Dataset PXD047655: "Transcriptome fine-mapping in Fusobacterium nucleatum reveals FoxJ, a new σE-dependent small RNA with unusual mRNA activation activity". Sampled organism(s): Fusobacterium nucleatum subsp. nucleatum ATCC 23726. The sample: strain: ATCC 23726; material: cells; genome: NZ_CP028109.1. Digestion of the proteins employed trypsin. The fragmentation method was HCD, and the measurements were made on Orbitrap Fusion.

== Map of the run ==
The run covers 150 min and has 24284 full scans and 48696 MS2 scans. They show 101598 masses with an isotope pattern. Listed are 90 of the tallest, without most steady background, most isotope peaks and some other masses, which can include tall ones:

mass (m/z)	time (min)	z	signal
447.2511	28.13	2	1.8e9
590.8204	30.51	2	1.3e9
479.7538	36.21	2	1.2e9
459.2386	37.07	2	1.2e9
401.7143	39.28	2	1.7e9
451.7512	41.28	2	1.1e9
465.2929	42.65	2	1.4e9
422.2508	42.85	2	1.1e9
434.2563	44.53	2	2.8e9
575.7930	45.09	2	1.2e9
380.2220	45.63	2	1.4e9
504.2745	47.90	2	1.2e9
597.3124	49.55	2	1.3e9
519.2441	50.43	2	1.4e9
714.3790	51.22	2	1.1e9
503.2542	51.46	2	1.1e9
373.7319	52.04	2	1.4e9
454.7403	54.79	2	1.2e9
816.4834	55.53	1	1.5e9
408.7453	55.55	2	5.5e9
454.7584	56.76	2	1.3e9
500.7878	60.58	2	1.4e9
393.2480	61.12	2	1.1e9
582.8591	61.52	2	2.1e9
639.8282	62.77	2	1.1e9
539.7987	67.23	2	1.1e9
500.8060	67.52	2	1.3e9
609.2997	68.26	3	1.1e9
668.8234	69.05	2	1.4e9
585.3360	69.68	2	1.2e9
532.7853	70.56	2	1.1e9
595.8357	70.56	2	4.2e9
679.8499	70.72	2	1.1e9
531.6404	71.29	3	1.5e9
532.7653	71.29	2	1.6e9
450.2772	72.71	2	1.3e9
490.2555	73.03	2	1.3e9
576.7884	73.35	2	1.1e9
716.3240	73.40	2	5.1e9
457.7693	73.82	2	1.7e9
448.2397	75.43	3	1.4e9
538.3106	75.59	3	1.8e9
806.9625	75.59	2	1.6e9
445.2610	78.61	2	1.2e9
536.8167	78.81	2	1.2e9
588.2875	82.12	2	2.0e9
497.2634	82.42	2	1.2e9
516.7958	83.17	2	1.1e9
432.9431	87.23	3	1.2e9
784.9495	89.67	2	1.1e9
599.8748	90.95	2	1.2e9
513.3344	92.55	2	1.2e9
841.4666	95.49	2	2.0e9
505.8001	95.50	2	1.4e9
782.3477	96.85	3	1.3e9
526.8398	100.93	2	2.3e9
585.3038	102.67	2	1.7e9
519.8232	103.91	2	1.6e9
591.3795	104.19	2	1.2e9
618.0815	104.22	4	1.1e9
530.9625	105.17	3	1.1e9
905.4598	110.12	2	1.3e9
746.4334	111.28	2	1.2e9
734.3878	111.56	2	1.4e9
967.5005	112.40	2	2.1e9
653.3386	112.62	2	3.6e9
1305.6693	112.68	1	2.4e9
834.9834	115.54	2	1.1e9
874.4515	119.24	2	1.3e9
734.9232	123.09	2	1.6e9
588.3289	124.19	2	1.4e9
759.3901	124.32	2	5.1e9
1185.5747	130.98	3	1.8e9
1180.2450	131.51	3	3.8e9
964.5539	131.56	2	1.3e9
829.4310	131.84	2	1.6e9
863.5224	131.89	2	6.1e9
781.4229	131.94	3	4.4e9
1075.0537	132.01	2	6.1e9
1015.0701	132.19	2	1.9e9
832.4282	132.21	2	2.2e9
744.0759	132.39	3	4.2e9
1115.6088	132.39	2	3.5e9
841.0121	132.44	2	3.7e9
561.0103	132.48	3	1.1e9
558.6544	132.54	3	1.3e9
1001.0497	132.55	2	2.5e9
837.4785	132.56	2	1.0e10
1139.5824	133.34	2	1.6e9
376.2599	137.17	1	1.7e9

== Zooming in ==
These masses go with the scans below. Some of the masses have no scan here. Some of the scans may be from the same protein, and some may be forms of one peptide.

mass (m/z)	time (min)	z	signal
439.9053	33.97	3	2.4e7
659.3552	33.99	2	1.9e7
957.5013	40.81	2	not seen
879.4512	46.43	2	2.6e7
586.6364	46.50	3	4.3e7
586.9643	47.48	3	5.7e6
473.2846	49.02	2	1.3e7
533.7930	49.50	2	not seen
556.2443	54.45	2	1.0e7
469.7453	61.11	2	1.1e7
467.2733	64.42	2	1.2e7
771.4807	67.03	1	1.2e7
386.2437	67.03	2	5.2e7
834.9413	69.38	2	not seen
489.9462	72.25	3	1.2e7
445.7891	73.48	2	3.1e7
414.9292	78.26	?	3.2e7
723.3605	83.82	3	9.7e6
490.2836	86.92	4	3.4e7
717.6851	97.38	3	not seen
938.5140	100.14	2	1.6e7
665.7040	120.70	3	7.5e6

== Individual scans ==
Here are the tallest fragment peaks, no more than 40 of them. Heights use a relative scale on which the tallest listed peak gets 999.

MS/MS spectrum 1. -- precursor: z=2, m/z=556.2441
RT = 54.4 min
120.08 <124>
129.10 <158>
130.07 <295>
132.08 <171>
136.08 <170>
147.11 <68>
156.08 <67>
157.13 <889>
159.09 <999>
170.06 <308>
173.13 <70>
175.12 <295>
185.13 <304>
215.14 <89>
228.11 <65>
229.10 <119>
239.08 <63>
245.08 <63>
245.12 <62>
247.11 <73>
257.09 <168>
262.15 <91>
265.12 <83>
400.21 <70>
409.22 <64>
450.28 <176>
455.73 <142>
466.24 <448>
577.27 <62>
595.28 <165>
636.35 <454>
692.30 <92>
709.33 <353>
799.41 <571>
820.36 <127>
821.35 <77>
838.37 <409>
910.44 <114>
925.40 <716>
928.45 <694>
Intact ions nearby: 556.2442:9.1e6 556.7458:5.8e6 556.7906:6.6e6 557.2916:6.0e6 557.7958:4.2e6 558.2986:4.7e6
Identified fragments: immonium F (120.08); immonium W (159.09); y2-NH3 (245.12); y2 (262.15); y3 (409.22); y4 (466.24); y5-H2O (577.27); y5 (595.28); y6-NH3 (692.30); y6 (709.33); y7-H2O (820.36); y7-NH3 (821.35); y7 (838.37); y8 (925.40)
Call: WSENEGFRS (prob. 99%)

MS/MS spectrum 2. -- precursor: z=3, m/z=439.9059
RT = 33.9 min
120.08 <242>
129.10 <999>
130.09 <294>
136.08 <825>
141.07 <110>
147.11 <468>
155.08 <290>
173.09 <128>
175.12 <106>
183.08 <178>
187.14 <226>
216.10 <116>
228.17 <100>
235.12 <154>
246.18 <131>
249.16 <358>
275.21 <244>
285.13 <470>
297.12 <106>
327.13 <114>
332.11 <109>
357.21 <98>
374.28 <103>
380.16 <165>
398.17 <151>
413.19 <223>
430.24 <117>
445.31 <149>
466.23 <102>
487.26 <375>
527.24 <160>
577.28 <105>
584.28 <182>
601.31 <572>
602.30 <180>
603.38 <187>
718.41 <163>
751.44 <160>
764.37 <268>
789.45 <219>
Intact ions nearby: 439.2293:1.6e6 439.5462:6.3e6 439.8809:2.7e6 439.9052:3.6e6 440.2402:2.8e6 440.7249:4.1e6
Identified fragments: y1-H2O (129.10); y1-NH3 (130.09); y1 (147.11); a2 (173.09); b2-H2O (183.08); y2 (275.21); b3-H2O (297.12); y3 (374.28); b4-H2O (398.17); y4 (445.31); y6 (603.38); y7 (718.41); y8 (789.45)
Call: EANTIADGTAVKK (prob. 99%)

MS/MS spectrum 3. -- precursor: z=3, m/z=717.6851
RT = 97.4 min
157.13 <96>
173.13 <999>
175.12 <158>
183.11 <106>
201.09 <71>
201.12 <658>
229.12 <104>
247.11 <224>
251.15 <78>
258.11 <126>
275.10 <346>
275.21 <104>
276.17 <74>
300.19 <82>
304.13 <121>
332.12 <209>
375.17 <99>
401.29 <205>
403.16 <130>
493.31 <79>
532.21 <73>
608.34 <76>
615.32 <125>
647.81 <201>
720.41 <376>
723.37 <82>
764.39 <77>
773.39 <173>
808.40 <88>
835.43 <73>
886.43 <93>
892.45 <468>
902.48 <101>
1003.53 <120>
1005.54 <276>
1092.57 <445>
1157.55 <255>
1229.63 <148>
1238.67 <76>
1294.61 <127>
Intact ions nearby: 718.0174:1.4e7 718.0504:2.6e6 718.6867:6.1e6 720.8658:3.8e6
Identified fragments: a2 (247.11); internal-GAE (258.11); b2 (275.10); y2 (275.21); a3 (304.13); b3 (332.12); a4 (375.17); b4 (403.16); y4 (493.31); b5 (532.21); y5 (608.34); y11^2 (647.81); y6 (723.37); y7 (886.43); y10 (1157.55); y11 (1294.61)
Call: [Gln->pyro-Glu]-QYGAEVILHGDVYDDAFKK (prob. 99%)

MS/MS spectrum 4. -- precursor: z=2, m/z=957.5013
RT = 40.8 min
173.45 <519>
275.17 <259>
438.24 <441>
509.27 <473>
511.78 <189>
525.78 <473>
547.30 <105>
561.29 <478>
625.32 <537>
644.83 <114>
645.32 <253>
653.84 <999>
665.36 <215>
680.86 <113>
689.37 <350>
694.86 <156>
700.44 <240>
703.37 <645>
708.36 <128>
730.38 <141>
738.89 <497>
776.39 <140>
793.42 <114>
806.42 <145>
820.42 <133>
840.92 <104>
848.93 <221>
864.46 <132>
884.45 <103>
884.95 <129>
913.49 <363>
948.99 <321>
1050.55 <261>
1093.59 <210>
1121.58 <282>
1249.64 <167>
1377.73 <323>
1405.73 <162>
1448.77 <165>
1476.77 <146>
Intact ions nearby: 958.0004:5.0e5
Identified fragments: y3 (275.17); y4 (438.24); y5 (509.27); b11^2 (525.78); b12^2 (561.29); b13^2 (625.32); b14-H2O^2 (644.83); b14-NH3^2 (645.32); b14^2 (653.84); y7 (665.36); b15-NH3^2 (694.86); b15^2 (703.37); b16-NH3^2 (730.38); b16^2 (738.89); y8-NH3 (776.39); y8 (793.42); b17^2 (820.42); b18^2 (848.93); y9 (864.46); b19^2 (884.45); b19^2 isotope (884.95); b10 (913.49); precursor-NH3^2 (948.99); b11 (1050.55); a12 (1093.59); b12 (1121.58); b13 (1249.64); a15 (1377.73); b15 (1405.73); a16 (1448.77); b16 (1476.77)
Call: RGVIASSAGNHAQGVAYGAK (prob. 99%)

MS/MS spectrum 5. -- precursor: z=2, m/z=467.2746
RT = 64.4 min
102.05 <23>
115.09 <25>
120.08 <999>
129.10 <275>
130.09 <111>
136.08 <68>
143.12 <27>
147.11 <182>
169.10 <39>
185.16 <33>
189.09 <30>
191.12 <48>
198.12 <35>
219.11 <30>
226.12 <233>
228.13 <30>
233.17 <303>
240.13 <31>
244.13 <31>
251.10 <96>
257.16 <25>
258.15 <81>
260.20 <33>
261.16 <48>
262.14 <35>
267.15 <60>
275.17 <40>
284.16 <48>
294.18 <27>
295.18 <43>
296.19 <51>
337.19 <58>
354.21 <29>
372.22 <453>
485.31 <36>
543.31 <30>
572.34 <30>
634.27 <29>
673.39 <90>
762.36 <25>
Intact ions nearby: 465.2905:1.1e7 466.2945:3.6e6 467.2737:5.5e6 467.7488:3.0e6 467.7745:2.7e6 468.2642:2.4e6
Identified fragments: immonium F (120.08); y1-H2O (129.10); y1-NH3 (130.09); y1 (147.11); internal-TS (189.09); internal-PQ-CO (198.12); internal-PQ (226.12); a2 (233.17); y2-H2O (257.16); y2-NH3 (258.15); b2 (261.16); y2 (275.17); y3-H2O (354.21); y3 (372.22); y4 (485.31); y5 (572.34); y6 (673.39)
Call: FLTSLPQK (prob. 99%)

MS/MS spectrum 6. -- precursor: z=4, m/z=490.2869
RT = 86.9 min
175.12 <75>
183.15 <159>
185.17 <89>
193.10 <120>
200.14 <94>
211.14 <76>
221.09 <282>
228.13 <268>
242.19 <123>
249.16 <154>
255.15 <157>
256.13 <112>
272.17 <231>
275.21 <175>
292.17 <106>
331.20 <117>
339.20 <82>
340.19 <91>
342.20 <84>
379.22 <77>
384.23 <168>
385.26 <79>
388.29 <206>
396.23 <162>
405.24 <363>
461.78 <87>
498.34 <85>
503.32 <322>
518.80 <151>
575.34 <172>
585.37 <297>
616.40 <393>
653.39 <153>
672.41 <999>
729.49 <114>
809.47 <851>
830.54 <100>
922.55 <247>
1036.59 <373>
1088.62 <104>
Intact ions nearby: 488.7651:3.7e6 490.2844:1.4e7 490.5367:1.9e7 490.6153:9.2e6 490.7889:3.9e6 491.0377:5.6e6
Identified fragments: a2 (249.16); internal-PGT (256.13); y2 (275.21); internal-PIE (340.19); internal-IID (342.20); b7^2 (379.22); internal-KPGT (384.23); y3 (388.29); y4 (503.32); y5 (616.40); y6 (729.49); y7 (830.54); y9 (1088.62)
Call: IYKPGTPIEETIIDLKK (prob. 99%)
Likely interfering peptide: YGVINLHSSLLPR (3+, m/z 490.28): y1 (175.12); b2 (221.09); y2 (272.17); y3 (385.26); y4 (498.34); y5 (585.37); y6 (672.41); y7 (809.47); y8 (922.55); y9 (1036.59)

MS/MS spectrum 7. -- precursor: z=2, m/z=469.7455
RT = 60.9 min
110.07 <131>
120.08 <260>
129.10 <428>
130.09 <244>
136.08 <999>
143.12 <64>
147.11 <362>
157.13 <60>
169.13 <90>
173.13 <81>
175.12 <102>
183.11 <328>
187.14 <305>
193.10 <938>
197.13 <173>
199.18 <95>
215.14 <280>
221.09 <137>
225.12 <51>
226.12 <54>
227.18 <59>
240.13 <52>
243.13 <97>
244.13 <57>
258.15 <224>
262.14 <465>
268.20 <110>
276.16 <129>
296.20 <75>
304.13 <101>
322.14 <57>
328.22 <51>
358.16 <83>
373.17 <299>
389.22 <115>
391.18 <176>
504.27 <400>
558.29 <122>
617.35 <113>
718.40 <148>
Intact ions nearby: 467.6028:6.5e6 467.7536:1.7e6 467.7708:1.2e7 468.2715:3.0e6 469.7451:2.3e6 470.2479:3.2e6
Identified fragments: y1-H2O (129.10); y1-NH3 (130.09); immonium Y (136.08); y1 (147.11); internal-TI-CO (187.14); a2 (193.10); internal-TI-H2O (197.13); internal-IL-CO (199.18); internal-TI (215.14); b2 (221.09); internal-LE-H2O (225.12); internal-IL (227.18); internal-LE (243.13); y2-H2O (244.13); y2 (262.14); b3-H2O (304.13); b3 (322.14); internal-TIL (328.22); internal-LED (358.16); y3-H2O (373.17); y3 (391.18); y4 (504.27); y5 (617.35); y6 (718.40)
Call: GYTILEDK (prob. 99%)

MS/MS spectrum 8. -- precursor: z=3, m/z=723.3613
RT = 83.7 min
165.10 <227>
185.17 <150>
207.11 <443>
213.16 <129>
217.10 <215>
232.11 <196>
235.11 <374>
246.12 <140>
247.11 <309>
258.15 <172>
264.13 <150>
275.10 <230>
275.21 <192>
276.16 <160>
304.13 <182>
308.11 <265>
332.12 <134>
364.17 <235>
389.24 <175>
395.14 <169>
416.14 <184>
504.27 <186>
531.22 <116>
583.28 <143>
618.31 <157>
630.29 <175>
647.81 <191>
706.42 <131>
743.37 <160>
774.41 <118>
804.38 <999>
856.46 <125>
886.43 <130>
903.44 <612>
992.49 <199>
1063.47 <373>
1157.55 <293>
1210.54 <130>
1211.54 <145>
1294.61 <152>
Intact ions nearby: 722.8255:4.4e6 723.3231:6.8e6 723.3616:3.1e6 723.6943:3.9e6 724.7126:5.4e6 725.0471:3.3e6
Compared with scan 3, the neutral mass is about 17.03 Da heavier. The peaks in common include that scan's y2, y7, y10, y11 and y11^2.
Identified fragments: a2 (264.13); b2-NH3 (275.10); y2 (275.21); b3-NH3 (332.12); b5-H2O (531.22); b11-H2O^2 (583.28); b6-H2O (630.29); y11^2 (647.81); b7-H2O (743.37); b8-H2O (856.46); y7 (886.43); y10 (1157.55); y11 (1294.61)
Call: QYGAEVILHGDVYDDAFKK (prob. 60%)
Likely interfering peptide: FSFC[Carbamidomethyl]VGENDIEK (2+, m/z 722.82): b2 (235.11); y2 (276.16); y3 (389.24); y4 (504.27); y5 (618.31); y7 (804.38); y8 (903.44); y9 (1063.47); y10 (1210.54)

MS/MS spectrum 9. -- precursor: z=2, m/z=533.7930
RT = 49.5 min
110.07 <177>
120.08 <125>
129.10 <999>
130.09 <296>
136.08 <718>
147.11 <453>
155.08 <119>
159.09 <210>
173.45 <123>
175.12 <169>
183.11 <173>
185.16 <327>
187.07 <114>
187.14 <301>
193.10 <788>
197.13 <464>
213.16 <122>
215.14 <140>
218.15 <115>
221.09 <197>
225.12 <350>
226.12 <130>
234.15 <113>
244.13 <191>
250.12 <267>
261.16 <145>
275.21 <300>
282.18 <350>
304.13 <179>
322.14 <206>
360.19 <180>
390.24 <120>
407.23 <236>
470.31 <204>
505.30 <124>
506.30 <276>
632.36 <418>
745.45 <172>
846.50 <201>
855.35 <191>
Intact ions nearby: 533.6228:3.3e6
Compared with scan 7, this peptide measures about 128.10 Da heavier. The peaks in common include scan 7's b2, b3 and y1. Shifted by that mass: that scan's y2 to 390.24 (y3 here), y4 to 632.36 (y5 here), y5 to 745.45 (y6 here), y6 to 846.50 (y7 here).
Identified fragments: y1-H2O (129.10); y1-NH3 (130.09); immonium Y (136.08); y1 (147.11); a2 (193.10); b2 (221.09); y2 (275.21); b3-H2O (304.13); b3 (322.14); y3 (390.24); y5 (632.36); y6 (745.45); y7 (846.50)
Call: GYTILEDKK (prob. 99%)

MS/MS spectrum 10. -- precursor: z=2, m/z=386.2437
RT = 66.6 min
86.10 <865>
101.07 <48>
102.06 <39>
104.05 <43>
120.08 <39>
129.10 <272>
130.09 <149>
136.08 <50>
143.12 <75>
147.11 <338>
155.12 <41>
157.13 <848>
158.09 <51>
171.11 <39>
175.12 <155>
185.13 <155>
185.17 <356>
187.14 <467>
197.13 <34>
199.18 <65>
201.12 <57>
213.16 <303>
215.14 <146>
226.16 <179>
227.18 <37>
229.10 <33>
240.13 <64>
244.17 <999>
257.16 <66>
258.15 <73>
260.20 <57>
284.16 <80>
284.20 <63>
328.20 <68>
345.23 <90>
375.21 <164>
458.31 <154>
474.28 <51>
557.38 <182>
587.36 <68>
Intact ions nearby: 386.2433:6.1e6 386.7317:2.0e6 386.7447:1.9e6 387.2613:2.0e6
Identified fragments: immonium L/I (86.10); immonium M (104.05); y1-H2O (129.10); y1-NH3 (130.09); y1 (147.11); a2 (157.13); b2 (185.13); internal-IV-CO (185.17); internal-II-CO (199.18); internal-IV (213.16); y2-H2O (226.16); internal-II (227.18); internal-MP (229.10); y2 (244.17); y3 (375.21); y4 (474.28); y5 (587.36)
Call: AIIVMPK (prob. 98%)

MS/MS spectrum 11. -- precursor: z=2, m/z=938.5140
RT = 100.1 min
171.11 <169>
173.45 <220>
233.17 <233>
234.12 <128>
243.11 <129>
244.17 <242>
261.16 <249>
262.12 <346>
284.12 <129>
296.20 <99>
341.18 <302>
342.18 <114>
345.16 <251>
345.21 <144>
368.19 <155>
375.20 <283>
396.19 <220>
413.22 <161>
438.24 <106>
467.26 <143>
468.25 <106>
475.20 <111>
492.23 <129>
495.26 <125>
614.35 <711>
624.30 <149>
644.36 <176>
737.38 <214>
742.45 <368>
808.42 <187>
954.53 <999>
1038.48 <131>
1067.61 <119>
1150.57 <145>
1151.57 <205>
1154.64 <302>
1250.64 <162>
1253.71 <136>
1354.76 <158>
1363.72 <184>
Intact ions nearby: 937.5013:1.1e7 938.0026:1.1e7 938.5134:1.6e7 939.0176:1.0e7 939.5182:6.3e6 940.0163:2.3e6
Identified fragments: a2 (233.17); internal-FN-CO (234.12); b2 (261.16); internal-FN (262.12); internal-PGE (284.12); internal-PDK (341.18); b3 (375.20); internal-PDKP (438.24); internal-PGELA (468.25); internal-PDKPG (495.26); y6 (614.35); internal-PDKPGE (624.30); y7 (742.45); y9 (954.53); y10 (1067.61); y11 (1154.64); y12 (1253.71); y13 (1354.76)
Call: IFNFTVSIPDKPGELAK (prob. 99%)
Likely interfering peptide: VAAGNVLVLDYDGIETPK (2+, m/z 937.50): b2 (171.11); y2 (244.17); y3 (345.21); b5 (413.22); y6 (644.36); y10 (1150.57)

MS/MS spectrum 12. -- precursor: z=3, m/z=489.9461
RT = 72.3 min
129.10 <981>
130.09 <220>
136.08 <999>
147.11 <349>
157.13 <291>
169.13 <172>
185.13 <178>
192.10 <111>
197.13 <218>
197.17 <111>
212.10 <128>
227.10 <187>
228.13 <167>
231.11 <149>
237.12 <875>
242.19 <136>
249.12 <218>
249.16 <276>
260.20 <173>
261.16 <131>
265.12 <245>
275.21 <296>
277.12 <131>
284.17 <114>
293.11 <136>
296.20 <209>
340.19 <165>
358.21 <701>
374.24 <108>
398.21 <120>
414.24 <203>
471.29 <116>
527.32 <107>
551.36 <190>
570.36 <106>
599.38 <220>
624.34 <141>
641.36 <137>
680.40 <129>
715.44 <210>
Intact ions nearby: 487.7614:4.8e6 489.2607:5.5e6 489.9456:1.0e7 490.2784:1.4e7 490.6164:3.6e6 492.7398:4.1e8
Identified fragments: y1-H2O (129.10); y1-NH3 (130.09); immonium Y (136.08); y1 (147.11); b2 (242.19); y2 (275.21); b4 (414.24); b5 (527.32); y4 (551.36); b6-NH3 (624.34); b6 (641.36); y5 (680.40)
Call: KIGDLNFEYIKK (prob. 99%)

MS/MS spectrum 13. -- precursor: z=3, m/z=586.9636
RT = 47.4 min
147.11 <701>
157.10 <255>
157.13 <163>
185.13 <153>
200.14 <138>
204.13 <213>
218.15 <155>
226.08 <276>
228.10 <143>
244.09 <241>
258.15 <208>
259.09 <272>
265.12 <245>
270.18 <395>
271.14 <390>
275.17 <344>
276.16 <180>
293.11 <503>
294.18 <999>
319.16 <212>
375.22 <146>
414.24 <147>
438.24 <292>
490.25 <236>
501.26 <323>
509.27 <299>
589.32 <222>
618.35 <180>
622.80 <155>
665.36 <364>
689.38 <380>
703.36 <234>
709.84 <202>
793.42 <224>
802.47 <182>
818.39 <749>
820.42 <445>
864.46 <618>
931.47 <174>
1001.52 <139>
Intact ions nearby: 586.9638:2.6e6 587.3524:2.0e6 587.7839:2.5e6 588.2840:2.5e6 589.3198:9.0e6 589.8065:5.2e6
Against scan 4, the neutral mass is about 155.12 Da lighter. The peaks in common include scan 4's y3, y4, y5, y7, y8 and y9.
Identified fragments: y1 (147.11); b2 (157.10); y2-H2O (200.14); y2 (218.15); internal-AGN[Deamidated] (244.09); y3-NH3 (258.15); b3 (270.18); y3 (275.17); y4 (438.24); y10^2 (501.26); y5 (509.27); y13^2 (622.80); y7 (665.36); y15^2 (709.84); y8 (793.42); y9 (864.46); y10 (1001.52)
Call: GVIASSAGN[Deamidated]HAQGVAYGAK (prob. 95%)

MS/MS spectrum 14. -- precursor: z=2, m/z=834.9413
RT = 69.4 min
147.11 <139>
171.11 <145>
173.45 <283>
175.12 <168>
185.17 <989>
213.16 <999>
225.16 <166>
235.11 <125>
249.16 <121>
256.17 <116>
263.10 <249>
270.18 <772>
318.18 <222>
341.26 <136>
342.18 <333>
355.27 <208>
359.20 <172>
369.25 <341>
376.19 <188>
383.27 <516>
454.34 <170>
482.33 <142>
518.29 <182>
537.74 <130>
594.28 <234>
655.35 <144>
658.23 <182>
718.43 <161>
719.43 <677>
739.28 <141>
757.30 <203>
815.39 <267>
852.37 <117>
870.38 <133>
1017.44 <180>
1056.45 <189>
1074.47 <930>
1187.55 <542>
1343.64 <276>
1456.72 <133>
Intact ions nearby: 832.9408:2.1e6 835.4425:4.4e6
Identified fragments: y1 (147.11); internal-IG (171.11); a2 (185.17); b2 (213.16); internal-VIG (270.18); y3 (318.18); a4 (355.27); internal-VIGV (369.25); b4 (383.27); a5 (454.34); b5 (482.33); y5 (518.29); y10^2 (537.74); y11^2 (594.28); y6 (655.35); y7 (815.39); y9 (1017.44); y10-H2O (1056.45); y10 (1074.47); y11 (1187.55); y13 (1343.64); y14 (1456.72)
Call: IVIGVIGSDC[Carbamidomethyl]HTVGNK (prob. 99%)

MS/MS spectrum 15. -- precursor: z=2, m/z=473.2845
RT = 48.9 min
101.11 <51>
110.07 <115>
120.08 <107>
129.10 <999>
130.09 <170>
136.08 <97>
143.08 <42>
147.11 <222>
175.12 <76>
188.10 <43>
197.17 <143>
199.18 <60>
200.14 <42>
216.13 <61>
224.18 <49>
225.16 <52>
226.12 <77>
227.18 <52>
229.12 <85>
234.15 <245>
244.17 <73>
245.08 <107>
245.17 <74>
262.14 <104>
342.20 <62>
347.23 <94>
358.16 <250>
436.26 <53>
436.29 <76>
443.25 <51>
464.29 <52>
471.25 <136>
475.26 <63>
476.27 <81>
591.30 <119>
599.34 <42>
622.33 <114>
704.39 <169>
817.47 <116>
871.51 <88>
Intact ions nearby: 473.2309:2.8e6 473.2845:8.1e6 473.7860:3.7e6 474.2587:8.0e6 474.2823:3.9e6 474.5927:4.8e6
Identified fragments: a1 (101.11); y1-H2O (129.10); y1-NH3 (130.09); y1 (147.11); y2-H2O (216.13); b2-H2O (224.18); b2-NH3 (225.16); y2 (234.15); internal-LID (342.20); y3 (347.23); internal-IDE (358.16); internal-LIDE (471.25); y4 (476.27); y5 (591.30); b5 (599.34); y6 (704.39); y7 (817.47)
Call: KLIDEISK (prob. 99%)

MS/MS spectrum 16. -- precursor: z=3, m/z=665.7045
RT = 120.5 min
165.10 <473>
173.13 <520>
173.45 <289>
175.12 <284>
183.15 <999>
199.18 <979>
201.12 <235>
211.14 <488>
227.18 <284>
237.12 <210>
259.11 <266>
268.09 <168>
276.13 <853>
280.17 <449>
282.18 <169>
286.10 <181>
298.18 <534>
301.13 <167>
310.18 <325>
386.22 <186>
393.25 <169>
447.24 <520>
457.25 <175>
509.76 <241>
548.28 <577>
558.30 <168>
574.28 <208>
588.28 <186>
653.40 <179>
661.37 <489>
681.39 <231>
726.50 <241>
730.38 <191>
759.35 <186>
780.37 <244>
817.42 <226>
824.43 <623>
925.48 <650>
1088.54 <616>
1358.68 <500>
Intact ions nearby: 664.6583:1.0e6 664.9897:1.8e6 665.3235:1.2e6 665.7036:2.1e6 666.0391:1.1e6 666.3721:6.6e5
Identified fragments: a2 (199.18); b2 (227.18); internal-PLS-H2O (280.17); internal-PLS (298.18); y2 (310.18); y3 (447.24); y4 (548.28); y5 (661.37); y6 (824.43); y7 (925.48); y8 (1088.54); y12 (1358.68)
Call: ILPLSIGGGVYTYLTHYK (prob. 99%)

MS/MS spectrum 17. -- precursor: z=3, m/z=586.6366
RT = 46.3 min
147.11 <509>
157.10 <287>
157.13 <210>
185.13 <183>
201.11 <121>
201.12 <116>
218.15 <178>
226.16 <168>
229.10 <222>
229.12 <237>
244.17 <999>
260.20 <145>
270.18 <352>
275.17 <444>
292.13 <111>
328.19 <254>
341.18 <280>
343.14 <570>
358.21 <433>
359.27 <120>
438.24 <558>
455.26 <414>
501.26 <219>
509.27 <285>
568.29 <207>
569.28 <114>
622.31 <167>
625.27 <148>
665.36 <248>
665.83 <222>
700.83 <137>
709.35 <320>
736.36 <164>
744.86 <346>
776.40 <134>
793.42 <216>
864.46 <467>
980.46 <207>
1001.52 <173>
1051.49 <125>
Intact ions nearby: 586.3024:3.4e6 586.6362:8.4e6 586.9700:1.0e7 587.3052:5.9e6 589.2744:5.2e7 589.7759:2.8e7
Relative to scan 13, the neutral mass is about 0.98 Da lighter. Shared peaks include scan 13's y3, y4, y5, y7, y8, y9, y10 and y10^2. Shifted by that mass, divided by the ion's charge: that scan's y13^2 to 622.31, y15^2 to 709.35.
Identified fragments: y1 (147.11); b2 (157.10); internal-IA-CO (157.13); internal-IA (185.13); y2-NH3 (201.12); y2 (218.15); b3 (270.18); y3 (275.17); internal-AYG (292.13); y4 (438.24); y10^2 (501.26); y5 (509.27); y13^2 (622.31); y7 (665.36); y14^2 (665.83); y15-NH3^2 (700.83); y15^2 (709.35); y16-NH3^2 (736.36); y16^2 (744.86); y8-NH3 (776.40); y8 (793.42); y9 (864.46); y10 (1001.52)
Call: GVIASSAGNHAQGVAYGAK (prob. 99%)

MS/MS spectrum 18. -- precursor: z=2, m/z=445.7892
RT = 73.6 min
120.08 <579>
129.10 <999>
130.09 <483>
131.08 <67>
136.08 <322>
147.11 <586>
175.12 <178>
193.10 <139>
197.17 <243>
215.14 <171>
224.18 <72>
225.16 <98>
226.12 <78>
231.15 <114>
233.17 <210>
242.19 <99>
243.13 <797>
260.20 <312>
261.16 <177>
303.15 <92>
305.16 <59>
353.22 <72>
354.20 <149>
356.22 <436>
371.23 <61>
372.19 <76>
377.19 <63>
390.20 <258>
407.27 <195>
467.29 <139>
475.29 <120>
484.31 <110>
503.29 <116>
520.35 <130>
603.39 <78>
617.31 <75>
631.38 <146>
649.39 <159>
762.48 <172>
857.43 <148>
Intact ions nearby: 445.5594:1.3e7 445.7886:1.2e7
Identified fragments: immonium F (120.08); y1-H2O (129.10); y1-NH3 (130.09); y1 (147.11); internal-LE-CO (215.14); b2-H2O (224.18); b2-NH3 (225.16); internal-LF-CO (233.17); b2 (242.19); internal-LE (243.13); y2 (260.20); internal-LF (261.16); b3-H2O (353.22); b3-NH3 (354.20); internal-LEL (356.22); b3 (371.23); internal-ELF-H2O (372.19); internal-ELF (390.20); y3 (407.27); b4-NH3 (467.29); b4 (484.31); internal-LELF (503.29); y4 (520.35); a5 (603.39); b5 (631.38); y5 (649.39); y6 (762.48)
Call: KLELFIK (prob. 99%)

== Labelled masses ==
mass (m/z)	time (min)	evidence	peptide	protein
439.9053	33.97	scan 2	EANTIADGTAVKK	ilvA
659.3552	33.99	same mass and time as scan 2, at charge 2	EANTIADGTAVKK	ilvA
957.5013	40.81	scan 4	RGVIASSAGNHAQGVAYGAK	ilvA
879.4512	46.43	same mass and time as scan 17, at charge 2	GVIASSAGNHAQGVAYGAK	ilvA
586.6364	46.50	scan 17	GVIASSAGNHAQGVAYGAK	ilvA
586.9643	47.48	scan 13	GVIASSAGN[Deamidated]HAQGVAYGAK	ilvA
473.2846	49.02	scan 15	KLIDEISK	Putative metallophosphoesterase (D5RF93)
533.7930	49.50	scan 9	GYTILEDKK	Putative metallophosphoesterase (D5RF93)
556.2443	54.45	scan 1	WSENEGFRS	Putative metallophosphoesterase (D5RF93)
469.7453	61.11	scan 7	GYTILEDK	Putative metallophosphoesterase (D5RF93)
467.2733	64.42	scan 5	FLTSLPQK	Putative metallophosphoesterase (D5RF93)
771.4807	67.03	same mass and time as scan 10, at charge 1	AIIVMPK	ilvA
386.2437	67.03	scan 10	AIIVMPK	ilvA
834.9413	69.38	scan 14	IVIGVIGSDC[Carbamidomethyl]HTVGNK	glmS
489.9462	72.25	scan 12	KIGDLNFEYIKK	ilvA
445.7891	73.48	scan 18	KLELFIK	Acyltransferase (D5RFF4)
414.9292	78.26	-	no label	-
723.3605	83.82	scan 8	QYGAEVILHGDVYDDAFKK (uncertain)	ilvA, if the peptide is right
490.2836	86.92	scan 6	IYKPGTPIEETIIDLKK	glmS
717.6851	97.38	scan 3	[Gln->pyro-Glu]-QYGAEVILHGDVYDDAFKK	ilvA
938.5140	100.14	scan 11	IFNFTVSIPDKPGELAK	ilvA
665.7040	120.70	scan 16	ILPLSIGGGVYTYLTHYK	Acyltransferase (D5RFF4)

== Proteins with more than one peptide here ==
- Scans 1, 5, 7, 9 and 15: 5 peptides of Putative metallophosphoesterase (HMPREF0397_1878, D5RF93). These scans cover residues 97-105, 132-139, 216-223 and 255-263 of its 263 residues.
- Scans 2, 3, 4, 10, 11, 12, 13 and 17: 7 peptides of threonine ammonia-lyase (ilvA, D5RDB3). These scans cover residues 69-88, 94-100, 112-130, 223-246 and 323-339 of its 404 residues. Scan 8 may belong here too.
- Scans 6 and 14: 2 peptides of Glutamate mutase sigma subunit (glmS, Q8RHY7). These scans cover residues 6-21 and 116-132 of its 136 residues.
- Scans 16 and 18: 2 peptides of Acyltransferase (HMPREF0397_1939, D5RFF4). These scans cover residues 237-254 and 354-360 of its 365 residues.